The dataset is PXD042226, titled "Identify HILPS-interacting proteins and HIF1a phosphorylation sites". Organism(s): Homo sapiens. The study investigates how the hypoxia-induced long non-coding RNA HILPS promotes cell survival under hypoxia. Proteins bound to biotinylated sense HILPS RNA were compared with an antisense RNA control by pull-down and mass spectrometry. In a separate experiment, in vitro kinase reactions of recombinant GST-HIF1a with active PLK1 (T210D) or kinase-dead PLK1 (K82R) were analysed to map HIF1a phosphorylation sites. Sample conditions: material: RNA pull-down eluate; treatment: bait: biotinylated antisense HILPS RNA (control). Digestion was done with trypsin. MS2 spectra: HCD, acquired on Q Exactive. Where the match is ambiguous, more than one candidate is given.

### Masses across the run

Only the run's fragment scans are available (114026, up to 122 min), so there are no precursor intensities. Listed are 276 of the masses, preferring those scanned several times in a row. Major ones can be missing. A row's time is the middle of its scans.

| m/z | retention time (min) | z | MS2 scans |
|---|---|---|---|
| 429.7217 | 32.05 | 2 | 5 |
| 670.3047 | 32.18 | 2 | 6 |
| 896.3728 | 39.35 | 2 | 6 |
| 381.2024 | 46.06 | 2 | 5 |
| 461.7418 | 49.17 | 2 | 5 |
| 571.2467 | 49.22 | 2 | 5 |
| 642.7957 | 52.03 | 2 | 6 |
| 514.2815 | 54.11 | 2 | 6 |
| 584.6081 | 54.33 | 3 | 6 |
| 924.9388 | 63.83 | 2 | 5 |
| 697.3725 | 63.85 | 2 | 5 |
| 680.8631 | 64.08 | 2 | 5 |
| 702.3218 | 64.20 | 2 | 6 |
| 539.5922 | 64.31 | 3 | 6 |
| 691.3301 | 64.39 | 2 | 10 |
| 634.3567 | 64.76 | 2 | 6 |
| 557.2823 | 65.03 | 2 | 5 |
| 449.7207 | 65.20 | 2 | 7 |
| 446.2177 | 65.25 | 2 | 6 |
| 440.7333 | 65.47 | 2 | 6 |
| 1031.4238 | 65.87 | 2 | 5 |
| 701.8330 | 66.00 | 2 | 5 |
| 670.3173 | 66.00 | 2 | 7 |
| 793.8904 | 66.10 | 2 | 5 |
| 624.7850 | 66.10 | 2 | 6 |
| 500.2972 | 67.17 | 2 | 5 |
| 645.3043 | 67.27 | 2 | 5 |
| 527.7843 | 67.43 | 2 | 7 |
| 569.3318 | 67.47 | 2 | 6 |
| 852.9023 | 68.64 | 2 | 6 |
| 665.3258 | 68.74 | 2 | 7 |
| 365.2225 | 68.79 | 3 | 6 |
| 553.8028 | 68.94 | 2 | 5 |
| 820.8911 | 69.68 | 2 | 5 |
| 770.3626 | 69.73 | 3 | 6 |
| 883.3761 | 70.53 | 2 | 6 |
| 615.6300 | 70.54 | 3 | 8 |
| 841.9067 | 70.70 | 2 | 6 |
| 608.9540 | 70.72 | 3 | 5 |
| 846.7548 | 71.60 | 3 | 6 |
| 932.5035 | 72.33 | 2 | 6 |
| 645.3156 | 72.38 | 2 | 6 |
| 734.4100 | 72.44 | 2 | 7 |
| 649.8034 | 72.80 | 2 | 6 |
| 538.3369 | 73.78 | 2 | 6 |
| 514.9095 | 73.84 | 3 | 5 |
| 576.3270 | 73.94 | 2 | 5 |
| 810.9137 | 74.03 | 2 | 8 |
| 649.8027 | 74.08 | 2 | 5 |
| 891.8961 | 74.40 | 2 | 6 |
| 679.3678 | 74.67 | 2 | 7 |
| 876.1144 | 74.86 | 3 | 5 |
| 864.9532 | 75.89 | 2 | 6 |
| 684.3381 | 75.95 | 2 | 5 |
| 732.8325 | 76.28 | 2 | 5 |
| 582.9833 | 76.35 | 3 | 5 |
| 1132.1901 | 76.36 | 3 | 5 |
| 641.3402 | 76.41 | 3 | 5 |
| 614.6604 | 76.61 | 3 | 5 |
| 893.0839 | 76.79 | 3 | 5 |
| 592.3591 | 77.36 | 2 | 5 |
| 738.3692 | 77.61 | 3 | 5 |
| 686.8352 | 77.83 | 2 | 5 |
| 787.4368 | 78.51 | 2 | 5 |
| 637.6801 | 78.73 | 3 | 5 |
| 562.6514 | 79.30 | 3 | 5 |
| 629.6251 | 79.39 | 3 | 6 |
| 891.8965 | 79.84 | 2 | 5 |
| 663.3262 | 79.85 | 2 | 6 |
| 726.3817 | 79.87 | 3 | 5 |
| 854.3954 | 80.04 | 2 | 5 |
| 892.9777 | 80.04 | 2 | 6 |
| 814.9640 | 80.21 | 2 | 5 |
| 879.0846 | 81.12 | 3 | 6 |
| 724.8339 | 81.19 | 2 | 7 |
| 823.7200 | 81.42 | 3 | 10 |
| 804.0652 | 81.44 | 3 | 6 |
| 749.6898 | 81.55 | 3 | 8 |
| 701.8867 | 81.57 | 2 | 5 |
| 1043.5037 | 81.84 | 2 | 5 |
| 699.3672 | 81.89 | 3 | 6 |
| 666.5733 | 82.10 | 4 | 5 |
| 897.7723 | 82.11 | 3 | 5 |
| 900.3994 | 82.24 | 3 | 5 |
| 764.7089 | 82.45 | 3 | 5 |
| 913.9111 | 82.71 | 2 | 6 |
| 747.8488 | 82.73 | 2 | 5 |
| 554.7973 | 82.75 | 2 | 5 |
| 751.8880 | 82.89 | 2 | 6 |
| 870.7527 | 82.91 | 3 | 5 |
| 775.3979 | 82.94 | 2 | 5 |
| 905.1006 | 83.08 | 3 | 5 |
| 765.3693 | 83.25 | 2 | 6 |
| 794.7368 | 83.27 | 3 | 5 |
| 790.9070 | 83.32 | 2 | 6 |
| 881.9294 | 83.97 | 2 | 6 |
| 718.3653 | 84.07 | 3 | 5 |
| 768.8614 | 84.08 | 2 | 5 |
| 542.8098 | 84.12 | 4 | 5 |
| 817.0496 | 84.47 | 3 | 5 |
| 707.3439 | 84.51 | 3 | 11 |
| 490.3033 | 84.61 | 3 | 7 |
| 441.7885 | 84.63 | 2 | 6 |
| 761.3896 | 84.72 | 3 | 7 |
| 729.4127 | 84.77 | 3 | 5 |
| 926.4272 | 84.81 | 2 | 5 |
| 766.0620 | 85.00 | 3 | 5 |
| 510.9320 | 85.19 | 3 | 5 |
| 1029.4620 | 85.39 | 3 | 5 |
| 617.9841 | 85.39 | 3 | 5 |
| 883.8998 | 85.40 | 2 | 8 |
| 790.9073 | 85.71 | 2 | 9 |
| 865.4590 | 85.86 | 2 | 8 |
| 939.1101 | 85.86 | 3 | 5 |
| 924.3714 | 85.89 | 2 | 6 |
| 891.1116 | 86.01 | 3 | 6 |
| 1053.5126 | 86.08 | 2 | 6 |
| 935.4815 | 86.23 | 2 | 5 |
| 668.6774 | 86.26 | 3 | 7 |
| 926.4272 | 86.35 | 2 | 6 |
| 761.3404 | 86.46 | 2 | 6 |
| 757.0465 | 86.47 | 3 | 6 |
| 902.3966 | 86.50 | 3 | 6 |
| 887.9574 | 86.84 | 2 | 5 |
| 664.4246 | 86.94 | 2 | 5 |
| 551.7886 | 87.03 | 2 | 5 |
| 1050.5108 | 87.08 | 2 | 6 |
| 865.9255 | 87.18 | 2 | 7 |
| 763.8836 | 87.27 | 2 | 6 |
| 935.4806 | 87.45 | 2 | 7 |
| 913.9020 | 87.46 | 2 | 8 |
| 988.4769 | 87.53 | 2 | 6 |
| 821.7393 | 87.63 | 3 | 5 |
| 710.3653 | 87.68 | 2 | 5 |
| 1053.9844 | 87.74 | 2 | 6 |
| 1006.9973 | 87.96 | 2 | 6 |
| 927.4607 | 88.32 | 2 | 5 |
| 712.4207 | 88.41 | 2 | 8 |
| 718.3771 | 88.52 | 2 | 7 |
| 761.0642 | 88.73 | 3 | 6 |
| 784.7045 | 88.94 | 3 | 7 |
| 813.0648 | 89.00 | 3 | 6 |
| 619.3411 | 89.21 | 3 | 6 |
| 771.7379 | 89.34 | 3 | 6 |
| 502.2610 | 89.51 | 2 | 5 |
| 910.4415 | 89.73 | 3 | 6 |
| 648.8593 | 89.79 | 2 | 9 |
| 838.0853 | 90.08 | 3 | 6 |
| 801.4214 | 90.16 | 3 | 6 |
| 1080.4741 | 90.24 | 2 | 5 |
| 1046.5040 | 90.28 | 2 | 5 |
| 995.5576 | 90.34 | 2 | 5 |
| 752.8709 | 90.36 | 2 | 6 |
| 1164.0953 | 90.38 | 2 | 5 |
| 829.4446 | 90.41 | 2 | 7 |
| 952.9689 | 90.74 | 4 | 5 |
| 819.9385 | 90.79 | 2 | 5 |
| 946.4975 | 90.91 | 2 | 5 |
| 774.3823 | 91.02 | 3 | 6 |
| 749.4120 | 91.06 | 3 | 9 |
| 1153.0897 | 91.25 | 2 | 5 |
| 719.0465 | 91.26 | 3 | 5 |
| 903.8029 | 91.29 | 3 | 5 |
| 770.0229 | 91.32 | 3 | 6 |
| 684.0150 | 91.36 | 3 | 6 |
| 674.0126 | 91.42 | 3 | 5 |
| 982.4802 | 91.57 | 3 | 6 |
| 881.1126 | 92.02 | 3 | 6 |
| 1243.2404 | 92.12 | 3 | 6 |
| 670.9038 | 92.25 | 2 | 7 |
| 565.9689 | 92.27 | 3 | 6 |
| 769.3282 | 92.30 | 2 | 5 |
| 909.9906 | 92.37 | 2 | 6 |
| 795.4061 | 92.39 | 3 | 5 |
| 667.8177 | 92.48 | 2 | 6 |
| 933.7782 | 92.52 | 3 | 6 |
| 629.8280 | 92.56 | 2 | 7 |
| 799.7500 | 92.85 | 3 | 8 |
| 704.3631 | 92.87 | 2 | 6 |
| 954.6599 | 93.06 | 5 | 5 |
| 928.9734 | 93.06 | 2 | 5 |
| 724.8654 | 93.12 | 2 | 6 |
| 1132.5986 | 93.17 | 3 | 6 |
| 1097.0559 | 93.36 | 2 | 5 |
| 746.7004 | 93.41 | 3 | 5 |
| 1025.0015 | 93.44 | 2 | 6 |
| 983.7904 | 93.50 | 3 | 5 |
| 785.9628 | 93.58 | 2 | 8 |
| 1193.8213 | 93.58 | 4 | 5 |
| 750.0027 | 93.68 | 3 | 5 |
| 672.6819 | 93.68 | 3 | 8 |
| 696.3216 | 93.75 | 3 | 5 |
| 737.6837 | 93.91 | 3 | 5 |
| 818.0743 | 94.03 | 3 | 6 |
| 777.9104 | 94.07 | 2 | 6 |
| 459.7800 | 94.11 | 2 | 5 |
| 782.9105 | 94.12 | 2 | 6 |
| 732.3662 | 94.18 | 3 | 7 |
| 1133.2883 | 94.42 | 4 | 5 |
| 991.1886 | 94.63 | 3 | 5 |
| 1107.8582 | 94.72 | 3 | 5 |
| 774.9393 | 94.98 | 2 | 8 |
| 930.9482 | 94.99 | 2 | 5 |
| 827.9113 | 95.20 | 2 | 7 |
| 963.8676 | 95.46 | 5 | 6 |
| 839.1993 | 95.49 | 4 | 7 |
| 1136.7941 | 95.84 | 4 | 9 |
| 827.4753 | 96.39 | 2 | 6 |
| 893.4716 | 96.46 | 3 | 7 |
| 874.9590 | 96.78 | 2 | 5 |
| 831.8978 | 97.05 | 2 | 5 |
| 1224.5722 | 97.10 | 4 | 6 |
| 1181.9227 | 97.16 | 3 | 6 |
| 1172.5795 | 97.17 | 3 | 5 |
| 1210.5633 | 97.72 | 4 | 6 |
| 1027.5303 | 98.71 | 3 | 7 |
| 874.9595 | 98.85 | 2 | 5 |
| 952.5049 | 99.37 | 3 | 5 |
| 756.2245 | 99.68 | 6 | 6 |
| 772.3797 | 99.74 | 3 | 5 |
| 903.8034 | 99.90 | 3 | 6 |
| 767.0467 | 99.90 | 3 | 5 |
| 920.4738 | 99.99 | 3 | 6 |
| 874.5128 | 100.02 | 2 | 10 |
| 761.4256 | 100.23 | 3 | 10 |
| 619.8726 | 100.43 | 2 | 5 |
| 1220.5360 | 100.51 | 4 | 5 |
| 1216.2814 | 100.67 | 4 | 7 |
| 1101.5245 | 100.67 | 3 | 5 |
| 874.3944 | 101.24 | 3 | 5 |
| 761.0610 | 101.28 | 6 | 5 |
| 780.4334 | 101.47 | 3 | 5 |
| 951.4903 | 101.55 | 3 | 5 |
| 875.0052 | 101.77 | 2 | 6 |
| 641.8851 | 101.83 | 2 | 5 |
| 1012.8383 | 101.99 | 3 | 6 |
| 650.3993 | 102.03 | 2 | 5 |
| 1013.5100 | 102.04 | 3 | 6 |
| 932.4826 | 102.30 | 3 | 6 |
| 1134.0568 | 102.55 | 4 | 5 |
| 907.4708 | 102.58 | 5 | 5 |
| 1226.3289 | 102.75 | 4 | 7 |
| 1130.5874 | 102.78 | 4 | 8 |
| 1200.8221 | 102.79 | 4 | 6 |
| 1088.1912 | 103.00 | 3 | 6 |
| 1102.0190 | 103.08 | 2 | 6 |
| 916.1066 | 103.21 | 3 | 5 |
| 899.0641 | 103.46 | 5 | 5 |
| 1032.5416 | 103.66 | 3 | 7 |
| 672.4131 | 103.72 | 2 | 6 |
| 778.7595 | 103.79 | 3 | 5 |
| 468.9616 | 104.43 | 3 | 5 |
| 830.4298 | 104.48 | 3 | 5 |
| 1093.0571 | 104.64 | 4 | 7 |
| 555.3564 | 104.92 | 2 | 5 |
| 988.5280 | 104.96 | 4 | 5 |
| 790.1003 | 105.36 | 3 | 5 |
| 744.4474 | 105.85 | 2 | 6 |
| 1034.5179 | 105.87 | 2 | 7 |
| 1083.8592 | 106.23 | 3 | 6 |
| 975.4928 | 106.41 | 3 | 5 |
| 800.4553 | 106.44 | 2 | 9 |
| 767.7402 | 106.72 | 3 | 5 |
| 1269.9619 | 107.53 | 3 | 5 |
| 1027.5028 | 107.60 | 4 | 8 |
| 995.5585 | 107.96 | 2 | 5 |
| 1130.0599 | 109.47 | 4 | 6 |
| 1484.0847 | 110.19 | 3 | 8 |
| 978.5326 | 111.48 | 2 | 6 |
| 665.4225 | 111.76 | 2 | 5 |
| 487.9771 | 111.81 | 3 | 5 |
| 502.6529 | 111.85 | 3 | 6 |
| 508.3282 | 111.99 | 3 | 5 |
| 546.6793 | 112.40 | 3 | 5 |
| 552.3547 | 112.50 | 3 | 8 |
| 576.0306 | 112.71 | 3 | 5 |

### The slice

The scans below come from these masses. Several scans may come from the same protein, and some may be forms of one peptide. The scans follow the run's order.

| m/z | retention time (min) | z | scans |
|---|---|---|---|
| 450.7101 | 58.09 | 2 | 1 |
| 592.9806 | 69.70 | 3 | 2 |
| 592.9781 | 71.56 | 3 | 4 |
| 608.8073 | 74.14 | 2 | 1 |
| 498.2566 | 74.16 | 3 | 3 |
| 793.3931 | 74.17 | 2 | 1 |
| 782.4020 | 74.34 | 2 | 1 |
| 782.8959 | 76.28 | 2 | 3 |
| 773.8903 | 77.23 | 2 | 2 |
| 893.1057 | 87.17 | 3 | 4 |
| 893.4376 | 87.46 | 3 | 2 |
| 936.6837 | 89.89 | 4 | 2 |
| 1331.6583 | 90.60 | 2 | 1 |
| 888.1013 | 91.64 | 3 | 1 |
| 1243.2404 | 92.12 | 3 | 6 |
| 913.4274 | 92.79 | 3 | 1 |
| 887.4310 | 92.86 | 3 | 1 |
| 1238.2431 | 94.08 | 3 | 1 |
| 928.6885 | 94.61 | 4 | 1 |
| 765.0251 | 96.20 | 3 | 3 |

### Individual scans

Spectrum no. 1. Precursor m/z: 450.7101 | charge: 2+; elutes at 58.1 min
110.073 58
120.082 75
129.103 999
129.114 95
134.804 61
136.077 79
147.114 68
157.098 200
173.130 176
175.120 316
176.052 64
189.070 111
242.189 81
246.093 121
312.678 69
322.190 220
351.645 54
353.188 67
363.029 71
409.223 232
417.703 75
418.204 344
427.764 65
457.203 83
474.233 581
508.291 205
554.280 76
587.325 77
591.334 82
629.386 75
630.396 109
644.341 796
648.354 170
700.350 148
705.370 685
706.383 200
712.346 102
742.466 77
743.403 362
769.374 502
Ions assigned: 120.082 -> imm(F); 129.114 -> imm(R); 175.120 -> y1; 189.070 -> b2; 246.093 -> b3; 322.190 -> y2; 409.223 -> y3; 508.291 -> y4; 648.354 -> y6-CH4SO; 705.370 -> y7-CH4SO; 712.346 -> y6; 769.374 -> y7
Rank 1: MGGM[Oxidation]VSFR
ID confidence: almost certain, 99%
Source protein: Acetyl-CoA carboxylase 1 (ACACA, Q13085)

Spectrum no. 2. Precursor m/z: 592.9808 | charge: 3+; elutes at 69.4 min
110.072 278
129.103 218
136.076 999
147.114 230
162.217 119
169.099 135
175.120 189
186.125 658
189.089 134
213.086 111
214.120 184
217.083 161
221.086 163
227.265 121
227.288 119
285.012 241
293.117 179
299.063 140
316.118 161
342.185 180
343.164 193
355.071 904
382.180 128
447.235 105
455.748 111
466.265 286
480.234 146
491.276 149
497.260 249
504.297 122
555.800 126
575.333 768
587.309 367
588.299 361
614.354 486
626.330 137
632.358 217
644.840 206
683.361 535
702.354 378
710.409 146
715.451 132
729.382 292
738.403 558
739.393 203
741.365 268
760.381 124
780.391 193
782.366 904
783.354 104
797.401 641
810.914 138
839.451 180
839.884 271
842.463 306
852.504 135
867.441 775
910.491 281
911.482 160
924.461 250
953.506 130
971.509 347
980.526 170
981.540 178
Ions assigned: 110.072 -> imm(H); 136.076 -> imm(Y); 175.120 -> y1; 342.185 -> y5²⁺; 447.235 -> y7-NH3²⁺; 455.748 -> y7²⁺; 480.234 -> y3-NH3; 497.260 -> y3; 504.297 -> b4; 575.333 -> b5; 587.309 -> p-NH3³⁺; 683.361 -> y5; 738.403 -> b6; 797.401 -> y6; 810.914 -> y13²⁺; 839.451 -> a7; 867.441 -> b7; 910.491 -> y7; 980.526 -> b8
Rank 1: RAYIAYELNSVQH[Carbamidomethyl]R
ID confidence: more likely than not, 75%
Other possibilities: something else [less likely, 25%]
Source protein: Acetyl-CoA carboxylase 1 (ACACA, Q13085), if the peptide is right

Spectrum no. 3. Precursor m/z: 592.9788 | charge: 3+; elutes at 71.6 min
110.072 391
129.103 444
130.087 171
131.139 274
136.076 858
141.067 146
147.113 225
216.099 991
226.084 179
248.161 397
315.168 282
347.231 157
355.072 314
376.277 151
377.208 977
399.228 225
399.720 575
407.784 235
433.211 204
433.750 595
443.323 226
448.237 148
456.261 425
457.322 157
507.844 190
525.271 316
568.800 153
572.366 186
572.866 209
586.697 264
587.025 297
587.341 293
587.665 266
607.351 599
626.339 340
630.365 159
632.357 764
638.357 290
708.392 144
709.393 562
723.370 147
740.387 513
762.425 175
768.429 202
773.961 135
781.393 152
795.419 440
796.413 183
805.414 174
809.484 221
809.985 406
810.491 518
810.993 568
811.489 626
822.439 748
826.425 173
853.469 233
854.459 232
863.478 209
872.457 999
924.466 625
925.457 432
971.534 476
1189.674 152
Ions assigned: 110.072 -> imm(H); 136.076 -> imm(Y); 448.237 -> b3; 626.339 -> y5; 632.357 -> b5; 723.370 -> y6-NH3; 740.387 -> y6; 795.419 -> b6; 853.469 -> y7; 924.466 -> b7
Rank 1: [Carbamidomethyl]-RAYIAYELNSVQHR
ID confidence: less likely, 35%
Other possibilities: something else [more likely than not, 65%]
Source protein: Acetyl-CoA carboxylase 1 (ACACA, Q13085), if the peptide is right

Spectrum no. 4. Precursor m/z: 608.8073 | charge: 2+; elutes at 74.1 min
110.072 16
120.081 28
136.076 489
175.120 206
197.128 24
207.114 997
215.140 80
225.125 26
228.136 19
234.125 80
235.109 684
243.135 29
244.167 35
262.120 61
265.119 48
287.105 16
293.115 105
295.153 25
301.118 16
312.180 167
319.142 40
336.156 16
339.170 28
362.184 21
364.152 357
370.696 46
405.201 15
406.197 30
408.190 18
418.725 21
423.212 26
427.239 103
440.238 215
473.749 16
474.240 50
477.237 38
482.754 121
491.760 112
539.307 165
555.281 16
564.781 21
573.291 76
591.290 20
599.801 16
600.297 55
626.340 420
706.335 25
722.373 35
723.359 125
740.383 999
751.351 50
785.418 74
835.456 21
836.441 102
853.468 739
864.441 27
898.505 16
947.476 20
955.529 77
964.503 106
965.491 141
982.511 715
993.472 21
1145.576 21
Ions assigned: 110.072 -> imm(H); 136.076 -> imm(Y); 175.120 -> y1; 207.114 -> a2; 215.140 -> internal EL-CO; 225.125 -> internal EL-H2O; 228.136 -> internal LN; 235.109 -> b2; 243.135 -> internal EL; 265.119 -> internal YE-CO; 293.115 -> internal YE; 295.153 -> y2-NH3; 312.180 -> y2; 336.156 -> a3; 362.184 -> y6-NH3²⁺; 364.152 -> b3; 370.696 -> y6²⁺; 406.197 -> internal YEL; 418.725 -> y7-NH3²⁺; 423.212 -> y3-NH3; 427.239 -> y7²⁺; 440.238 -> y3; 477.237 -> b4; 482.754 -> y8-H2O²⁺; 491.760 -> y8²⁺; 539.307 -> y4; 564.781 -> y9-NH3²⁺; 573.291 -> y9²⁺; 599.801 -> p-H2O²⁺; 600.297 -> p-NH3²⁺; 626.340 -> y5; 722.373 -> y6-H2O; 723.359 -> y6-NH3; 740.383 -> y6; 835.456 -> y7-H2O; 836.441 -> y7-NH3; 853.468 -> y7; 964.503 -> y8-H2O; 965.491 -> y8-NH3; 982.511 -> y8; 1145.576 -> y9
Rank 1: AYELNSVQHR
ID confidence: almost certain, 99%
Source protein: Acetyl-CoA carboxylase 1 (ACACA, Q13085)

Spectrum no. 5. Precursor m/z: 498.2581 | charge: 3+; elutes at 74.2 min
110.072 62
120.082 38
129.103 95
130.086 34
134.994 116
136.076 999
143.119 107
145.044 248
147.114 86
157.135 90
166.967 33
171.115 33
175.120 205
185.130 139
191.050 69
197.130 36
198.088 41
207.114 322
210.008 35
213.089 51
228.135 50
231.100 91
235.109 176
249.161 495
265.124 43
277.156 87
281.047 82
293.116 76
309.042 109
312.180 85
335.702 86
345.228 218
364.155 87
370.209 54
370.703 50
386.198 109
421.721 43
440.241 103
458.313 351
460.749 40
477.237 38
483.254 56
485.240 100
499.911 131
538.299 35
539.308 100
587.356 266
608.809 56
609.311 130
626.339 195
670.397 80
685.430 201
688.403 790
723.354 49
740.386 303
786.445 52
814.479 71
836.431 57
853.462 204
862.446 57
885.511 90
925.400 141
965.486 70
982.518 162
Relative to scan 4, the neutral mass is about 276.15 Da heavier. Recurring here: scan 4's y1, y2, y3, y4, y5, y6, y7 and y8.
Ions assigned: 110.072 -> imm(H); 136.076 -> imm(Y); 175.120 -> y1; 249.161 -> a2; 277.156 -> b2; 312.180 -> y2; 364.155 -> internal AYE; 440.241 -> y3; 477.237 -> internal IAYE; 539.308 -> y4; 608.809 -> y10²⁺; 609.311 -> y5-NH3; 626.339 -> y5; 723.354 -> y6-NH3; 740.386 -> y6; 853.462 -> y7; 965.486 -> y8-NH3; 982.518 -> y8
Rank 1: YIAYELNSVQHR
ID confidence: almost certain, 99%
Source protein: Acetyl-CoA carboxylase 1 (ACACA, Q13085)

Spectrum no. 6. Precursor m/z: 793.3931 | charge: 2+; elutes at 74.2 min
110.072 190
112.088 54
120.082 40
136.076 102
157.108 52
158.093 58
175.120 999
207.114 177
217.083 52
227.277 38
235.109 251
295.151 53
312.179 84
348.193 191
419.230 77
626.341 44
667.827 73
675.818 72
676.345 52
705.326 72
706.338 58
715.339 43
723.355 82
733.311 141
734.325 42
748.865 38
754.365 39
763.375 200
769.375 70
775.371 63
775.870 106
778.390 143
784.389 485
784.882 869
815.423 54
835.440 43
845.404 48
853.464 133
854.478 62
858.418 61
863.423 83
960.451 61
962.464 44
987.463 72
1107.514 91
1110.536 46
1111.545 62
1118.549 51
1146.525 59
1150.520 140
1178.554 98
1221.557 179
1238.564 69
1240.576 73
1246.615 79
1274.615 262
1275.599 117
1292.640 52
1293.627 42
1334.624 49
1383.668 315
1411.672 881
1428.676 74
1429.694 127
Against scan 5, the neutral mass is about 93.02 Da heavier. The peaks in common include that scan's y1, y2, y5 and y7.
Ions assigned: 110.072 -> imm(H); 112.088 -> imm(R-NH3); 136.076 -> imm(Y); 157.108 -> y1-H2O; 158.093 -> y1-NH3; 175.120 -> y1; 207.114 -> a2; 235.109 -> b2; 295.151 -> y2-NH3; 312.179 -> y2; 348.193 -> b3; 419.230 -> b4; 626.341 -> y5; 667.827 -> y11-NH3²⁺; 676.345 -> y11²⁺; 705.326 -> a6; 706.338 -> b12²⁺; 723.355 -> y6-NH3; 733.311 -> b6; 748.865 -> y12-H2O²⁺; 784.389 -> p-H2O²⁺; 784.882 -> p-NH3²⁺; 853.464 -> y7; 960.451 -> b8; 987.463 -> y8-NH3; 1150.520 -> y9-NH3; 1221.557 -> y10-NH3; 1246.615 -> a11; 1274.615 -> b11; 1383.668 -> a12; 1411.672 -> b12
Rank 1: AYIAYELNSVQHR with a sodium ion in place of a proton (+21.982 Da) (unlocalised)
ID confidence: highly likely, 90%
Source protein: Acetyl-CoA carboxylase 1 (ACACA, Q13085)

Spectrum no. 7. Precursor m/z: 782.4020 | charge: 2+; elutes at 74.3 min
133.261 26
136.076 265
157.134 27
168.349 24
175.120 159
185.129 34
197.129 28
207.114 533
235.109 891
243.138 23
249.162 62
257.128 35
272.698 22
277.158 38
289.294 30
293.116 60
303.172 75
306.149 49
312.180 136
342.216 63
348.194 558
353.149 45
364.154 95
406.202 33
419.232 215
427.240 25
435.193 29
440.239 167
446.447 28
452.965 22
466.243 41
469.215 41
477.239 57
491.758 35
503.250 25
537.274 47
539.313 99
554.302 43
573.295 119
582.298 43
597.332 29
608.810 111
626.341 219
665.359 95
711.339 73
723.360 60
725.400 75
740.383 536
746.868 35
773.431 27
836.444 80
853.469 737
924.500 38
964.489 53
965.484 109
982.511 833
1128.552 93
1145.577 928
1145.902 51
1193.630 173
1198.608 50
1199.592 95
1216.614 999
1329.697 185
Compared with scan 6, this peptide measures about 21.98 Da lighter. Recurring here: that scan's b2, b3, b4, y1, y2, y5 and y7. Shifted by that mass, divided by the ion's charge: that scan's b6 to 711.339, y11²⁺ to 665.359.
Ions assigned: 136.076 -> imm(Y); 157.134 -> internal IA-CO; 175.120 -> y1; 185.129 -> internal IA; 207.114 -> a2; 235.109 -> b2; 249.162 -> internal YI-CO; 277.158 -> internal YI; 293.116 -> internal YE; 312.180 -> y2; 348.194 -> b3; 364.154 -> internal AYE; 406.202 -> internal YEL; 419.232 -> b4; 427.240 -> y7²⁺; 440.239 -> y3; 477.239 -> internal IAYE; 491.758 -> y8²⁺; 539.313 -> y4; 554.302 -> a5; 573.295 -> y9²⁺; 582.298 -> b5; 608.810 -> y10²⁺; 626.341 -> y5; 665.359 -> y11²⁺; 711.339 -> b6; 723.360 -> y6-NH3; 740.383 -> y6; 836.444 -> y7-NH3; 853.469 -> y7; 965.484 -> y8-NH3; 982.511 -> y8; 1128.552 -> y9-NH3; 1145.577 -> y9; 1198.608 -> y10-H2O; 1199.592 -> y10-NH3; 1216.614 -> y10; 1329.697 -> y11
Rank 1: AYIAYELNSVQHR
ID confidence: almost certain, 99%
Source protein: Acetyl-CoA carboxylase 1 (ACACA, Q13085)

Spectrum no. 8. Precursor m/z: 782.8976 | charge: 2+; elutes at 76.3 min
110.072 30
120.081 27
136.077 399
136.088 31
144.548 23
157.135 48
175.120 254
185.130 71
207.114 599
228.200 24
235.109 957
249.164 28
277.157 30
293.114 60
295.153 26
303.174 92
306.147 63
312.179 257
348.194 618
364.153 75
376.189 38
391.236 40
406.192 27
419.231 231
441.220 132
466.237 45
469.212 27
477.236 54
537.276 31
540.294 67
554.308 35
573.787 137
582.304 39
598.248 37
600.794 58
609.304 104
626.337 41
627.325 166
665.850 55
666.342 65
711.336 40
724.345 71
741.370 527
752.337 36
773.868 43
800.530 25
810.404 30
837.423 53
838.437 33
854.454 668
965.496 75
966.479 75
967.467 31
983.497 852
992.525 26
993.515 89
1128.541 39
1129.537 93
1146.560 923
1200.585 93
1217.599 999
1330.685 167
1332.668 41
Compared with scan 7, this peptide measures about 0.99 Da heavier. Shared peaks include that scan's b2, b3, b4, b6, y1 and y2. Shifted by that mass: scan 7's y3 to 441.220, y4 to 540.294, y5 to 627.325, y6 to 741.370, y7 to 854.454.
Ions assigned: 110.072 -> imm(H); 136.077 -> imm(Y); 157.135 -> internal IA-CO; 175.120 -> y1; 185.130 -> internal IA; 207.114 -> a2; 235.109 -> b2; 249.164 -> internal YI-CO; 277.157 -> internal YI; 293.114 -> internal YE; 295.153 -> y2-NH3; 312.179 -> y2; 348.194 -> b3; 364.153 -> internal AYE; 391.236 -> a4; 419.231 -> b4; 441.220 -> y3; 477.236 -> internal IAYE; 540.294 -> y4; 573.787 -> y9²⁺; 600.794 -> y10-NH3²⁺; 609.304 -> y10²⁺; 627.325 -> y5; 665.850 -> y11²⁺; 711.336 -> b6; 724.345 -> y6-NH3; 741.370 -> y6; 837.423 -> y7-NH3; 854.454 -> y7; 965.496 -> y8-H2O; 966.479 -> y8-NH3; 983.497 -> y8; 1128.541 -> y9-H2O; 1129.537 -> y9-NH3; 1146.560 -> y9; 1217.599 -> y10; 1330.685 -> y11
Rank 1: AYIAYELNSVQ[Deamidated]HR
ID confidence: almost certain, 99%
Source protein: Acetyl-CoA carboxylase 1 (ACACA, Q13085)

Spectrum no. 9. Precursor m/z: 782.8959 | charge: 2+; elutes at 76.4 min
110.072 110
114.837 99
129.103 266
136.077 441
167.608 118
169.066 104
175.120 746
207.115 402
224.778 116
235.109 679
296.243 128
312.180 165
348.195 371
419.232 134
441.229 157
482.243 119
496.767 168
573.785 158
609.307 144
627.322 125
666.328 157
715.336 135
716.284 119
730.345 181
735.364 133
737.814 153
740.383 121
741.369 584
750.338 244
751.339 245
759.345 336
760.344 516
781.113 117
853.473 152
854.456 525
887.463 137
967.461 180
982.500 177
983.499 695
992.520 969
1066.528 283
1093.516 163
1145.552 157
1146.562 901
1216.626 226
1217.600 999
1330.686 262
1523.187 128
The same precursor as scan 8 and at about the same time. The peaks in common include that scan's y6, y7, y8, y9, y9²⁺, y10, y10²⁺ and y11.
Ions assigned: 110.072 -> imm(H); 136.077 -> imm(Y); 175.120 -> y1; 207.115 -> a2; 235.109 -> b2; 312.180 -> y2; 348.195 -> b3; 419.232 -> b4; 573.785 -> y9²⁺; 609.307 -> y10²⁺; 627.322 -> y5; 741.369 -> y6; 854.456 -> y7; 983.499 -> y8; 1146.562 -> y9; 1217.600 -> y10; 1330.686 -> y11
Rank 1: AYIAYELNSVQ[Deamidated]HR
ID confidence: almost certain, 98%
Source protein: Acetyl-CoA carboxylase 1 (ACACA, Q13085)

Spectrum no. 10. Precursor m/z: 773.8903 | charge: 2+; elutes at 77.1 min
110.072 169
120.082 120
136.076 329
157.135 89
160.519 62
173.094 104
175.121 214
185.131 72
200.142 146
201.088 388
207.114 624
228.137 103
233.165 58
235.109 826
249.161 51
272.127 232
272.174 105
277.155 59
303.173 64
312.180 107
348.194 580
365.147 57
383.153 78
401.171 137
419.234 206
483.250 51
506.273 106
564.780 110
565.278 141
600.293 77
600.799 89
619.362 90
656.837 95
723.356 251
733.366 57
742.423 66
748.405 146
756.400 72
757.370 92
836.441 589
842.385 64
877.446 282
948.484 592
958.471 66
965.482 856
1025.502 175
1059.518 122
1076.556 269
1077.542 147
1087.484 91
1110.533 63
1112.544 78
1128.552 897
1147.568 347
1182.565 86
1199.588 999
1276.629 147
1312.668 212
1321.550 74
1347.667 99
Ions assigned: 110.072 -> imm(H); 136.076 -> imm(Y); 157.135 -> internal IA-CO; 175.121 -> y1; 185.131 -> internal IA; 200.142 -> internal VQ-CO; 207.114 -> a2; 228.137 -> internal VQ; 235.109 -> b2; 249.161 -> internal YI-CO; 277.155 -> internal YI; 312.180 -> y2; 348.194 -> b3; 419.234 -> b4; 483.250 -> y8²⁺; 564.780 -> y9²⁺; 565.278 -> y9²⁺ isotope; 600.293 -> y10²⁺; 600.799 -> y10²⁺ isotope; 656.837 -> y11²⁺; 723.356 -> y6; 836.441 -> y7; 965.482 -> y8; 1110.533 -> y9-H2O; 1128.552 -> y9; 1182.565 -> y10-NH3; 1199.588 -> y10; 1312.668 -> y11
Rank 1: AYIAYELN[Ammonia-loss]SVQHR
ID confidence: less likely, 35%
Other possibilities: AYIAYELNSVQ[Ammonia-loss]HR [less likely, 35%]; something else [less likely, 30%]
Source protein: Acetyl-CoA carboxylase 1 (ACACA, Q13085), if the peptide is right

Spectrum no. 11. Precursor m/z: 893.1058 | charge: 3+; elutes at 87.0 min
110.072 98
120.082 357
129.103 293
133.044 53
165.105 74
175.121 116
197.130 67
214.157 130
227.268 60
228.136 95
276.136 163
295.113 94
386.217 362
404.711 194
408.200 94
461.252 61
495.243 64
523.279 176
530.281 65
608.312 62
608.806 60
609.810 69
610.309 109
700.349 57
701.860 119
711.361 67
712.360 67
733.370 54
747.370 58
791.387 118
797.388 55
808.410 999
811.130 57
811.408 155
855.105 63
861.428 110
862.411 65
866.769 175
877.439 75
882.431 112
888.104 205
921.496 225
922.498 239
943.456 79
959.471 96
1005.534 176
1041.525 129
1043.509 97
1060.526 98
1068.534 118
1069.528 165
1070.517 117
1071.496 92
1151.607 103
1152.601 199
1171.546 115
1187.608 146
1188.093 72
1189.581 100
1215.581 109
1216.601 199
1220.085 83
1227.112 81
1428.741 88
Ions assigned: 110.072 -> imm(H); 120.082 -> imm(F); 133.044 -> imm(C(cam)); 175.121 -> y1; 214.157 -> a2; 276.136 -> internal FQ; 295.113 -> internal FM[Oxidation]; 386.217 -> y3; 404.711 -> y7²⁺; 408.200 -> internal FM[Oxidation]L; 461.252 -> y8²⁺; 523.279 -> y4; 608.312 -> y10²⁺; 610.309 -> y5; 711.361 -> y6; 791.387 -> y7-NH3; 808.410 -> y7; 921.496 -> y8; 922.498 -> y8 isotope; 959.471 -> b8; 1041.525 -> b9-NH3; 1068.534 -> y9; 1151.607 -> y10-CH4SO; 1215.581 -> y10
Rank 1: QLKDNTC[Carbamidomethyl]VVEFQFM[Oxidation]LPTSHPNR
ID confidence: almost certain, 99%
Source protein: Acetyl-CoA carboxylase 1 (ACACA, Q13085)

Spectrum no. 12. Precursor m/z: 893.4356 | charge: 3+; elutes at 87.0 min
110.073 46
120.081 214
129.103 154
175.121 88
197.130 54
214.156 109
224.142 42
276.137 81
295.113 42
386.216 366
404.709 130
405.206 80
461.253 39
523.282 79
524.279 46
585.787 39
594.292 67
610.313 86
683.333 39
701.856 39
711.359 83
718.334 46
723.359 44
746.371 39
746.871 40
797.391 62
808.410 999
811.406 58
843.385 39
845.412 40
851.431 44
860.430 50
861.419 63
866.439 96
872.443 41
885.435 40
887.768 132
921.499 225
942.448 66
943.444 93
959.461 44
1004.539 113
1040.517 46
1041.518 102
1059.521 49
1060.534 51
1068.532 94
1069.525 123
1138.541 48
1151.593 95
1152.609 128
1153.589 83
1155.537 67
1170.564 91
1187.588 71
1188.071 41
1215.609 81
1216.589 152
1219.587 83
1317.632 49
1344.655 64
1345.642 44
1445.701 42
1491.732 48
Compared with scan 11, this peptide measures about 0.99 Da heavier. Shared peaks include scan 11's y4, y5, y6, y7, y7²⁺, y8, y8²⁺ and y9.
Ions assigned: 110.073 -> imm(H); 120.081 -> imm(F); 175.121 -> y1; 214.156 -> a2; 224.142 -> b2-H2O; 295.113 -> internal FM[Oxidation]; 386.216 -> y3; 404.709 -> y7²⁺; 461.253 -> y8²⁺; 523.282 -> y4; 585.787 -> b10-NH3²⁺; 594.292 -> b10²⁺; 610.313 -> y5; 683.333 -> b6-NH3; 711.359 -> y6; 723.359 -> b12-H2O²⁺; 746.371 -> y12²⁺; 746.871 -> y12²⁺ isotope; 808.410 -> y7; 843.385 -> b7-NH3; 851.431 -> y14-H2O²⁺; 860.430 -> y14²⁺; 887.768 -> p-NH3³⁺; 921.499 -> y8; 942.448 -> b8-NH3; 959.461 -> b8; 1004.539 -> y9-CH4SO; 1040.517 -> b9-H2O; 1041.518 -> b9-NH3; 1068.532 -> y9; 1069.525 -> b18-H2O²⁺; 1138.541 -> b19-NH3²⁺; 1170.564 -> b10-NH3; 1187.588 -> b10; 1215.609 -> y10; 1317.632 -> b11-NH3; 1344.655 -> y11; 1445.701 -> b12-H2O; 1491.732 -> y12
Rank 1: QLKDNTC[Carbamidomethyl]VVEFQ[Deamidated]FM[Oxidation]LPTSHPNR
ID confidence: highly likely, 90%
Source protein: Acetyl-CoA carboxylase 1 (ACACA, Q13085)

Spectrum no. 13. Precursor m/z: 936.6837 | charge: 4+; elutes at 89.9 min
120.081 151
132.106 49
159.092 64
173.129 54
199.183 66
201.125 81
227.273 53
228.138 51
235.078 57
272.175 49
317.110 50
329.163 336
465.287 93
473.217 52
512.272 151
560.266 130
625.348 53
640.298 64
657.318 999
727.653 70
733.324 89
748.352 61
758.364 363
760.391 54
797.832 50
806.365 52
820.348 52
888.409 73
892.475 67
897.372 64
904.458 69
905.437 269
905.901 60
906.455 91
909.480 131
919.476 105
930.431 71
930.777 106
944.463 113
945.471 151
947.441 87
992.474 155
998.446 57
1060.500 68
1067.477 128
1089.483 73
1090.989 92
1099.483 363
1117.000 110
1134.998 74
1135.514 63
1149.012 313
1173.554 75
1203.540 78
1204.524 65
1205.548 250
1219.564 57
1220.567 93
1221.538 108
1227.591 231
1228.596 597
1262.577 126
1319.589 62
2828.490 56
Ions assigned: 120.081 -> imm(F); 228.138 -> internal NL; 235.078 -> b2; 317.110 -> internal DNS; 329.163 -> y5²⁺; 560.266 -> y4; 640.298 -> y5-NH3; 657.318 -> y5; 733.324 -> b20³⁺; 758.364 -> y6; 820.348 -> b14²⁺; 888.409 -> y7-NH3; 897.372 -> b8; 905.437 -> y7; 992.474 -> y8; 998.446 -> b18²⁺; 1089.483 -> y9-NH3; 1099.483 -> b20²⁺; 1149.012 -> b21²⁺; 1203.540 -> y10-H2O; 1204.524 -> y10-NH3; 1205.548 -> b22²⁺; 1221.538 -> y10; 1319.589 -> b24²⁺
Rank 1: M[Oxidation]SFSSNLNHYGM[Oxidation]THVASVSDVLLDNSFTPPC[Carbamidomethyl]QR
ID confidence: highly likely, 90%
Source protein: Acetyl-CoA carboxylase 1 (ACACA, Q13085)

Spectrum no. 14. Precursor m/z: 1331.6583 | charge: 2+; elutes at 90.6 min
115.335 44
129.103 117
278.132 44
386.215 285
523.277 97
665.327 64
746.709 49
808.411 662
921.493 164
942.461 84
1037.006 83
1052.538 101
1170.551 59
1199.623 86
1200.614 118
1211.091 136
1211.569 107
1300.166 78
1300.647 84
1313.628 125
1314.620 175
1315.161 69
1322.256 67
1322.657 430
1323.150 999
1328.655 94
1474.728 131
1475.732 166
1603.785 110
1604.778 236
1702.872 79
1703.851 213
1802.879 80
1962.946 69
Compared with scan 12, this peptide measures about 15.98 Da lighter. Shared peaks include scan 12's y3, y4, y7 and y8. Shifted by that mass: that scan's y9 to 1052.538, y10 to 1199.623, y11 to 1328.655, y12 to 1475.732.
Ions assigned: 386.215 -> y3; 523.277 -> y4; 808.411 -> y7; 921.493 -> y8; 942.461 -> b8-NH3; 1052.538 -> y9; 1170.551 -> b10-NH3; 1199.623 -> y10; 1211.091 -> y20²⁺; 1322.657 -> p-H2O²⁺; 1323.150 -> p-NH3²⁺; 1328.655 -> y11; 1475.732 -> y12; 1604.778 -> y13; 1703.851 -> y14; 1802.879 -> y15; 1962.946 -> y16
Rank 1: QLKDNTC[Carbamidomethyl]VVEFQ[Deamidated]FMLPTSHPNR
ID confidence: highly likely, 85%
Other possibilities: something else [less likely, 15%]
Source protein: Acetyl-CoA carboxylase 1 (ACACA, Q13085)

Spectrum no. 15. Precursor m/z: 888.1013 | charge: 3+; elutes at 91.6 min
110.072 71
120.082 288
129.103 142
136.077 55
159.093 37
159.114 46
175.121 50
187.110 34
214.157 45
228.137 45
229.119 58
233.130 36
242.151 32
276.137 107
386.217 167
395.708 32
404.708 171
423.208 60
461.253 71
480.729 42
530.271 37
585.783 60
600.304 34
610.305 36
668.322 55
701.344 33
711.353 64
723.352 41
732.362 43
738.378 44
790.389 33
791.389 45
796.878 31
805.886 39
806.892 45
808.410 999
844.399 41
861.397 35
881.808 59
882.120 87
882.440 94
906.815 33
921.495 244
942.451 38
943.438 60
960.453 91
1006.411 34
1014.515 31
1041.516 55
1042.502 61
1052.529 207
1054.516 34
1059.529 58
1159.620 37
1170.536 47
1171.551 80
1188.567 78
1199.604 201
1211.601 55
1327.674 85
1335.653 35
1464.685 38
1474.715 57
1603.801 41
The same neutral mass as scan 14, in a different charge state. A modification may sit on another residue here, which would move the fragments between the two sites. Shared peaks include that scan's y3, y7, y8, y9 and y10.
Ions assigned: 110.072 -> imm(H); 120.082 -> imm(F); 175.121 -> y1; 214.157 -> a2; 229.119 -> internal VE; 242.151 -> b2; 276.137 -> internal FQ; 386.217 -> y3; 395.708 -> y7-H2O²⁺; 404.708 -> y7²⁺; 423.208 -> internal FQF; 461.253 -> y8²⁺; 480.729 -> b8²⁺; 530.271 -> b9²⁺; 585.783 -> b10-H2O²⁺; 600.304 -> b5; 610.305 -> y5; 668.322 -> b11²⁺; 701.344 -> b6; 711.353 -> y6; 723.352 -> b12-H2O²⁺; 790.389 -> y7-H2O; 791.389 -> y7-NH3; 796.878 -> b13-H2O²⁺; 805.886 -> b13²⁺; 808.410 -> y7; 921.495 -> y8; 942.451 -> b8-H2O; 960.453 -> b8; 1041.516 -> b9-H2O; 1042.502 -> b9-NH3; 1052.529 -> y9; 1059.529 -> b9; 1170.536 -> b10-H2O; 1171.551 -> b10-NH3; 1188.567 -> b10; 1199.604 -> y10; 1327.674 -> y11; 1474.715 -> y12
Rank 1: QLKDN[Deamidated]TC[Carbamidomethyl]VVEFQFMLPTSHPNR
ID confidence: highly likely, 90%
Source protein: Acetyl-CoA carboxylase 1 (ACACA, Q13085)

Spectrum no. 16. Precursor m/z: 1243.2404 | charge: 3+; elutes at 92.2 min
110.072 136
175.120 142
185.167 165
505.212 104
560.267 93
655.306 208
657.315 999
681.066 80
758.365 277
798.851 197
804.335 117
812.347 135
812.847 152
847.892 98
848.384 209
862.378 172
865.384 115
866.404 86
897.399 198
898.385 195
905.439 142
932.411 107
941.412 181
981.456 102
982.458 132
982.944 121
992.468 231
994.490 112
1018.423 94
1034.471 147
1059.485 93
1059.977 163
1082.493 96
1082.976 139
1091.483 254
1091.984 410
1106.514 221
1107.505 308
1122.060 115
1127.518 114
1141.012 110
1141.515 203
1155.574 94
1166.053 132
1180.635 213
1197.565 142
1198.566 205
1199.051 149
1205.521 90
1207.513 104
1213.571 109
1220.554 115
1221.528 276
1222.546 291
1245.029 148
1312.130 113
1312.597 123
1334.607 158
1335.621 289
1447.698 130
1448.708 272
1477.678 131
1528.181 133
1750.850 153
Relative to scan 13, this peptide measures about 16.01 Da lighter. Shared peaks include that scan's y4, y5, y6, y7, y8 and y10. Moved by the same mass, divided by the ion's charge: that scan's b14²⁺ to 812.347, b20²⁺ to 1091.483, b21²⁺ to 1141.012, b22²⁺ to 1197.565.
Ions assigned: 110.072 -> imm(H); 175.120 -> y1; 560.267 -> y4; 657.315 -> y5; 758.365 -> y6; 812.347 -> b14²⁺; 812.847 -> b14²⁺ isotope; 866.404 -> y15-NH3²⁺; 897.399 -> b16²⁺; 905.439 -> y7; 932.411 -> b17-NH3²⁺; 981.456 -> b18-H2O²⁺; 992.468 -> y8; 994.490 -> y18-H2O²⁺; 1082.493 -> b20-H2O²⁺; 1082.976 -> b20-NH3²⁺; 1091.483 -> b20²⁺; 1091.984 -> b20²⁺ isotope; 1106.514 -> y9; 1141.012 -> b21²⁺; 1141.515 -> b21²⁺ isotope; 1197.565 -> b22²⁺; 1221.528 -> y10; 1334.607 -> y11; 1447.698 -> y12
Rank 1: MSFSSNLNHYGM[Oxidation]THVASVSDVLLDNSFTPPC[Carbamidomethyl]QR
ID confidence: more likely than not, 80%
Other possibilities: M[Oxidation]SFSSNLNHYGMTHVASVSDVLLDNSFTPPC[Carbamidomethyl]QR [less likely, 10%]
Source protein: Acetyl-CoA carboxylase 1 (ACACA, Q13085)

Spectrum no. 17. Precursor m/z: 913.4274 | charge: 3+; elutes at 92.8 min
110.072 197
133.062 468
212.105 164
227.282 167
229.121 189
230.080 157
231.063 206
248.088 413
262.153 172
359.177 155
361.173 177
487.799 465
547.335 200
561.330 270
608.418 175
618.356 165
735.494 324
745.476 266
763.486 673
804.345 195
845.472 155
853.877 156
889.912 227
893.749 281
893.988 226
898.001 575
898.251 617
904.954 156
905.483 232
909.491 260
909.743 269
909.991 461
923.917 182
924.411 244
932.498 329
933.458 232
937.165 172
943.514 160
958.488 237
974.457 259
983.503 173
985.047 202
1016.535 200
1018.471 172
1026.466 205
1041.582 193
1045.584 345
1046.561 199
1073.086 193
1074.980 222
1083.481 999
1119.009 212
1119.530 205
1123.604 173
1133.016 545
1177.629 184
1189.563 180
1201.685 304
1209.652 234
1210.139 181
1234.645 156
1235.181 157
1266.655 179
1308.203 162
Ions assigned: 110.072 -> imm(H); 133.062 -> y1; 230.080 -> y2-H2O; 231.063 -> y2-NH3; 248.088 -> y2; 361.173 -> y3; 804.345 -> b14²⁺; 853.877 -> b15²⁺; 923.917 -> b17-H2O²⁺; 924.411 -> b17-NH3²⁺; 1074.980 -> b20-NH3²⁺; 1083.481 -> b20²⁺; 1133.016 -> b21²⁺; 1189.563 -> b22²⁺
Rank 1: MSFSSNLNHYGMTHVASVSDVLLDN
ID confidence: highly likely, 90%
Source protein: Acetyl-CoA carboxylase 1 (ACACA, Q13085)

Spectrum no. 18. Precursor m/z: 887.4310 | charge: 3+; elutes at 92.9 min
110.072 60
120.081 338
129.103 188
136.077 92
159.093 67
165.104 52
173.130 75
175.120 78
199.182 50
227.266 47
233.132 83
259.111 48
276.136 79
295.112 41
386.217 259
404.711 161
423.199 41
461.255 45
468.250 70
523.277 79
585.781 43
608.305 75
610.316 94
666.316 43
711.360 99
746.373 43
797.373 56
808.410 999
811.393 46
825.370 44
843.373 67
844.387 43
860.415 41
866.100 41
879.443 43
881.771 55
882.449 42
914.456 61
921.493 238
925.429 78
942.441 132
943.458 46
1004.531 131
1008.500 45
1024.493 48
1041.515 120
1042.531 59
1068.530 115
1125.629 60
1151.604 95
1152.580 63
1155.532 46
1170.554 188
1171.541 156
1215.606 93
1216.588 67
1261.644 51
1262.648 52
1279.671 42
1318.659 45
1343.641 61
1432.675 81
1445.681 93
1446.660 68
Against scan 11, the neutral mass is about 17.02 Da lighter. Shared peaks include that scan's y6, y7, y7²⁺, y8, y8²⁺, y9, y10 and y10²⁺. Moved by the same mass: that scan's b8 to 942.441.
Ions assigned: 110.072 -> imm(H); 120.081 -> imm(F); 175.120 -> y1; 276.136 -> internal FQ; 295.112 -> internal FM[Oxidation]; 386.217 -> y3; 404.711 -> y7²⁺; 423.199 -> internal PTSH; 461.255 -> y8²⁺; 468.250 -> b4; 523.277 -> y4; 585.781 -> b10²⁺; 608.305 -> y10²⁺; 610.316 -> y5; 666.316 -> b6-NH3; 711.360 -> y6; 808.410 -> y7; 825.370 -> b7-H2O; 843.373 -> b7; 866.100 -> p-CH4SO³⁺; 921.493 -> y8; 925.429 -> b8-NH3; 942.441 -> b8; 1004.531 -> y9-CH4SO; 1024.493 -> b9-NH3; 1041.515 -> b9; 1068.530 -> y9; 1151.604 -> y10-CH4SO; 1170.554 -> b10; 1215.606 -> y10; 1279.671 -> y11-CH4SO; 1445.681 -> b12
Rank 1: [Gln->pyro-Glu]-QLKDNTC[Carbamidomethyl]VVEFQFM[Oxidation]LPTSHPNR
ID confidence: almost certain, 99%
Source protein: Acetyl-CoA carboxylase 1 (ACACA, Q13085)

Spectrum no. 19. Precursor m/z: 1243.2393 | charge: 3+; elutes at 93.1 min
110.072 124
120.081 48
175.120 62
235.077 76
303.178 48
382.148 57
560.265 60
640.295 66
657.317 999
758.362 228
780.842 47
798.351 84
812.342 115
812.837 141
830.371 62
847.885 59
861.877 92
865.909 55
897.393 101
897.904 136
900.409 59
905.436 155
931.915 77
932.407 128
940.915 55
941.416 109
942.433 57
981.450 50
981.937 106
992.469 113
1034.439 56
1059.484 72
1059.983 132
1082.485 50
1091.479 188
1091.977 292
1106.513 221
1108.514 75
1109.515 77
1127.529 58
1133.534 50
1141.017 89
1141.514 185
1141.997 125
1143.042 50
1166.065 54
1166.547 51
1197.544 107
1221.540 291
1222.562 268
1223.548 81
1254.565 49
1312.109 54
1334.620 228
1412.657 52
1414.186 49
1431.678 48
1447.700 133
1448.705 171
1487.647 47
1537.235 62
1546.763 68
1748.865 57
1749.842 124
Compared with scan 13, the neutral mass is about 16.01 Da lighter. The peaks in common include that scan's b2, y4, y5, y6, y7, y8 and y10. Shifted by that mass, divided by the ion's charge: scan 13's b14²⁺ to 812.342, b20²⁺ to 1091.479, b21²⁺ to 1141.017, b22²⁺ to 1197.544.
Ions assigned: 110.072 -> imm(H); 120.081 -> imm(F); 175.120 -> y1; 235.077 -> b2; 303.178 -> y2; 382.148 -> b3; 560.265 -> y4; 640.295 -> y5-NH3; 657.317 -> y5; 758.362 -> y6; 812.342 -> b14²⁺; 812.837 -> b14²⁺ isotope; 861.877 -> b15²⁺; 865.909 -> y15-H2O²⁺; 897.393 -> b8; 905.436 -> y7; 931.915 -> b17-H2O²⁺; 932.407 -> b17-NH3²⁺; 940.915 -> b17²⁺; 941.416 -> b17²⁺ isotope; 981.450 -> b18-H2O²⁺; 981.937 -> b18-NH3²⁺; 992.469 -> y8; 1034.439 -> b9; 1082.485 -> b20-H2O²⁺; 1091.479 -> b20²⁺; 1091.977 -> b20²⁺ isotope; 1106.513 -> y9; 1141.017 -> b21²⁺; 1141.514 -> b21²⁺ isotope; 1197.544 -> b22²⁺; 1221.540 -> y10; 1334.620 -> y11; 1447.700 -> y12; 1448.705 -> y12 isotope; 1546.763 -> y13; 1748.865 -> y15
Rank 1: M[Oxidation]SFSSNLNHYGMTHVASVSDVLLDNSFTPPC[Carbamidomethyl]QR
ID confidence: almost certain, 98%
Source protein: Acetyl-CoA carboxylase 1 (ACACA, Q13085)

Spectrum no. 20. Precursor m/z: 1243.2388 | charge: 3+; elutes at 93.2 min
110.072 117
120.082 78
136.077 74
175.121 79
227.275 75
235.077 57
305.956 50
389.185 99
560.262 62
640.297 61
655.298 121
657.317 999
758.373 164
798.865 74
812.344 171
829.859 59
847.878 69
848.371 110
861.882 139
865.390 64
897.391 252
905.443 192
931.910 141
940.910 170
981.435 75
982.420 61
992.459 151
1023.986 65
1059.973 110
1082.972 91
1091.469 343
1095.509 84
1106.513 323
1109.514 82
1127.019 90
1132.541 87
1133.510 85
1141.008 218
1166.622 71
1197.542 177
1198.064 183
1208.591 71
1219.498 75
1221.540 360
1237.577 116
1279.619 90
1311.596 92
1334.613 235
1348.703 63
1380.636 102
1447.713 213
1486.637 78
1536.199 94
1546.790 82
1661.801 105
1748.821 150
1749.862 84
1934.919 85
Same precursor as scan 19 and at about the same time. A modification may sit on another residue here, which would move the fragments between the two sites. Recurring here: that scan's y6, y7, y8, y9, y10, y11, y12 and y13.
Ions assigned: 110.072 -> imm(H); 120.082 -> imm(F); 136.077 -> imm(Y); 175.121 -> y1; 560.262 -> y4; 640.297 -> y5-NH3; 657.317 -> y5; 758.373 -> y6; 812.344 -> b14²⁺; 861.882 -> b15²⁺; 897.391 -> b16²⁺; 905.443 -> y7; 931.910 -> b17-H2O²⁺; 940.910 -> b17²⁺; 981.435 -> b18-H2O²⁺; 992.459 -> y8; 1082.972 -> b20-NH3²⁺; 1091.469 -> b20²⁺; 1106.513 -> y9; 1141.008 -> b21²⁺; 1197.542 -> b22²⁺; 1221.540 -> y10; 1237.577 -> p-NH3³⁺; 1311.596 -> b24²⁺; 1334.613 -> y11; 1447.713 -> y12; 1486.637 -> b13; 1536.199 -> b28²⁺; 1546.790 -> y13; 1661.801 -> y14; 1748.821 -> y15; 1934.919 -> y17
Rank 1: MSFSSNLNHYGM[Oxidation]THVASVSDVLLDNSFTPPC[Carbamidomethyl]QR
ID confidence: about even, 55%
Other possibilities: M[Oxidation]SFSSNLNHYGMTHVASVSDVLLDNSFTPPC[Carbamidomethyl]QR [about even, 40%]
Source protein: Acetyl-CoA carboxylase 1 (ACACA, Q13085)

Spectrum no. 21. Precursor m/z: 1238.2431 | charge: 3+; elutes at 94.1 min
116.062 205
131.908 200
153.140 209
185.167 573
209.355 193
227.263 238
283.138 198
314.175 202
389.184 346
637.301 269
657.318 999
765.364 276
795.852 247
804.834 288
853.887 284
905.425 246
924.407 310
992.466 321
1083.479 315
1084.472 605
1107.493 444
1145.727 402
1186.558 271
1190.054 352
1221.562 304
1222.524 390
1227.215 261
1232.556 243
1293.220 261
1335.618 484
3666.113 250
Compared with scan 19, the neutral mass is about 14.99 Da lighter. Shared peaks include scan 19's y5, y7 and y8.
Ions assigned: 657.318 -> y5; 853.887 -> b15²⁺; 905.425 -> y7; 924.407 -> b17-NH3²⁺; 992.466 -> y8; 1083.479 -> b20²⁺; 1107.493 -> y9; 1222.524 -> y10; 1232.556 -> p-NH3³⁺; 1335.618 -> y11
Rank 1: MSFSSNLNHYGMTHVASVSDVLLDN[Deamidated]SFTPPC[Carbamidomethyl]QR
ID confidence: highly likely, 90%
Source protein: Acetyl-CoA carboxylase 1 (ACACA, Q13085)

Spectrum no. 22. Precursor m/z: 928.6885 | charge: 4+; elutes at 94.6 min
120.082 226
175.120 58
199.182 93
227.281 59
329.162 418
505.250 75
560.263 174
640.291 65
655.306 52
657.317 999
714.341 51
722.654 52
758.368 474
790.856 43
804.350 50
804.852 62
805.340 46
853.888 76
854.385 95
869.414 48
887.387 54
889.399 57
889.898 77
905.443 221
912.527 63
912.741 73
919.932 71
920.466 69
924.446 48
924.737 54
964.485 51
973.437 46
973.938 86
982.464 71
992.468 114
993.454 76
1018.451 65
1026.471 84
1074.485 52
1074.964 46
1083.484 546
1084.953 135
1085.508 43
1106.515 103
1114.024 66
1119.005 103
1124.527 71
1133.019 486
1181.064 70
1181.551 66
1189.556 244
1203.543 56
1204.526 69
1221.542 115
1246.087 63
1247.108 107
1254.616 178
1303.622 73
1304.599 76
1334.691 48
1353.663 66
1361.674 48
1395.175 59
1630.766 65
Compared with scan 21, the neutral mass is about 0.98 Da lighter. Shared peaks include scan 21's b15²⁺, b20²⁺, y5, y7 and y8. Shifted by that mass: scan 21's y9 to 1106.515, y10 to 1221.542.
Ions assigned: 120.082 -> imm(F); 175.120 -> y1; 329.162 -> y5²⁺; 560.263 -> y4; 640.291 -> y5-NH3; 655.306 -> b18³⁺; 657.317 -> y5; 722.654 -> b20³⁺; 758.368 -> y6; 804.350 -> b14²⁺; 804.852 -> b14²⁺ isotope; 853.888 -> b15²⁺; 854.385 -> b15²⁺ isotope; 869.414 -> b24³⁺; 889.399 -> b16²⁺; 889.898 -> b16²⁺ isotope; 905.443 -> y7; 924.446 -> y16²⁺; 973.437 -> b18-H2O²⁺; 973.938 -> b18-NH3²⁺; 982.464 -> y26³⁺; 992.468 -> y8; 1018.451 -> b9; 1074.485 -> b20-H2O²⁺; 1074.964 -> b20-NH3²⁺; 1083.484 -> b20²⁺; 1106.515 -> y9; 1133.019 -> b21²⁺; 1181.064 -> b22-NH3²⁺; 1189.556 -> b22²⁺; 1203.543 -> y10-H2O; 1204.526 -> y10-NH3; 1221.542 -> y10; 1246.087 -> b23²⁺; 1303.622 -> b24²⁺; 1395.175 -> b26-H2O²⁺
Rank 1: MSFSSNLNHYGMTHVASVSDVLLDNSFTPPC[Carbamidomethyl]QR
ID confidence: almost certain, 99%
Source protein: Acetyl-CoA carboxylase 1 (ACACA, Q13085)

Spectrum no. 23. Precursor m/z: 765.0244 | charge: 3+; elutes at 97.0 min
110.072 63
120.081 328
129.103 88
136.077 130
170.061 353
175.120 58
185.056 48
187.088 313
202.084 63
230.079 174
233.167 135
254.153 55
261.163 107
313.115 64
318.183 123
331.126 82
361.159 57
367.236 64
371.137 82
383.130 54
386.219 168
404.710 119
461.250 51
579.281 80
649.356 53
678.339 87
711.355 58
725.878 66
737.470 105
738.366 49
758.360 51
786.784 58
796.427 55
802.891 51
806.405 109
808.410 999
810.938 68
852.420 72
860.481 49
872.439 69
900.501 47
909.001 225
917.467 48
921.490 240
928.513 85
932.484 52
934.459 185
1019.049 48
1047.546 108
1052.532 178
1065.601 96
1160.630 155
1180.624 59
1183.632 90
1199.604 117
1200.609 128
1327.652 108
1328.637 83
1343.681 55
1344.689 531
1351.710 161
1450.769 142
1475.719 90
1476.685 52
Against scan 15, the neutral mass is about 369.23 Da lighter. Recurring here: scan 15's y3, y6, y7, y7²⁺, y8, y8²⁺, y9 and y10.
Ions assigned: 110.072 -> imm(H); 120.081 -> imm(F); 175.120 -> y1; 202.084 -> a2; 230.079 -> b2; 313.115 -> b3-H2O; 331.126 -> b3; 361.159 -> internal TC[Carbamidomethyl]V; 386.219 -> y3; 404.710 -> y7²⁺; 461.250 -> y8²⁺; 711.355 -> y6; 738.366 -> y12²⁺; 802.891 -> y13²⁺; 808.410 -> y7; 852.420 -> y14²⁺; 921.490 -> y8; 1052.532 -> y9; 1199.604 -> y10; 1200.609 -> y10 isotope; 1328.637 -> y11; 1475.719 -> y12
Rank 1: DNTC[Carbamidomethyl]VVEFQ[Deamidated]FMLPTSHPNR
ID confidence: highly likely, 95%
Source protein: Acetyl-CoA carboxylase 1 (ACACA, Q13085)

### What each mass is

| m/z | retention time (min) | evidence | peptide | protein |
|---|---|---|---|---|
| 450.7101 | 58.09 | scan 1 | MGGM[Oxidation]VSFR | ACACA |
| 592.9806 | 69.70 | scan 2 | RAYIAYELNSVQH[Carbamidomethyl]R (uncertain) | ACACA, if the peptide is right |
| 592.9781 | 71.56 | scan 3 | [Carbamidomethyl]-RAYIAYELNSVQHR (only a guess) | ACACA, if the peptide is right |
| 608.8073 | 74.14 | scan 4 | AYELNSVQHR | ACACA |
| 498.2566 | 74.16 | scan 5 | YIAYELNSVQHR | ACACA |
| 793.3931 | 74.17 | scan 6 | AYIAYELNSVQHR with a sodium ion in place of a proton (+21.982 Da); the site is not settled | ACACA |
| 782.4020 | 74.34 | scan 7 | AYIAYELNSVQHR | ACACA |
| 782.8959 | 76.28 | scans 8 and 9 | AYIAYELNSVQ[Deamidated]HR | ACACA |
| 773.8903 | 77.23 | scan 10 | AYIAYELN[Ammonia-loss]SVQHR (only a guess) | ACACA, if the peptide is right |
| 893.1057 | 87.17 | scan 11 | QLKDNTC[Carbamidomethyl]VVEFQFM[Oxidation]LPTSHPNR | ACACA |
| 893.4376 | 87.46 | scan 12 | QLKDNTC[Carbamidomethyl]VVEFQ[Deamidated]FM[Oxidation]LPTSHPNR | ACACA |
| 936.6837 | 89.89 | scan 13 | M[Oxidation]SFSSNLNHYGM[Oxidation]THVASVSDVLLDNSFTPPC[Carbamidomethyl]QR | ACACA |
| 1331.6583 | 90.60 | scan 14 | QLKDNTC[Carbamidomethyl]VVEFQ[Deamidated]FMLPTSHPNR | ACACA |
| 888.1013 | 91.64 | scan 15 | QLKDN[Deamidated]TC[Carbamidomethyl]VVEFQFMLPTSHPNR | ACACA |
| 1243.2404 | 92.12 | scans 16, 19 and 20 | M[Oxidation]SFSSNLNHYGMTHVASVSDVLLDNSFTPPC[Carbamidomethyl]QR | ACACA |
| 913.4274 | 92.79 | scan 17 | MSFSSNLNHYGMTHVASVSDVLLDN | ACACA |
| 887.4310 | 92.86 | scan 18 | [Gln->pyro-Glu]-QLKDNTC[Carbamidomethyl]VVEFQFM[Oxidation]LPTSHPNR | ACACA |
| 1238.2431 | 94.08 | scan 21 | MSFSSNLNHYGMTHVASVSDVLLDN[Deamidated]SFTPPC[Carbamidomethyl]QR | ACACA |
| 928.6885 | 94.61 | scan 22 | MSFSSNLNHYGMTHVASVSDVLLDNSFTPPC[Carbamidomethyl]QR | ACACA |
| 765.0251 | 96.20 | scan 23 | DNTC[Carbamidomethyl]VVEFQ[Deamidated]FMLPTSHPNR | ACACA |

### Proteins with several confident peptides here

- Scans 1, 4, 5, 6, 7, 8, 9, 11, 12, 13, 14, 15, 16, 17, 18, 19, 20, 21, 22 and 23: 8 peptides of Acetyl-CoA carboxylase 1 (ACACA, Q13085). These scans cover residues 1157-1191 and 1200-1240 of its 2346 residues. Scans 2, 3 and 10 may belong here too.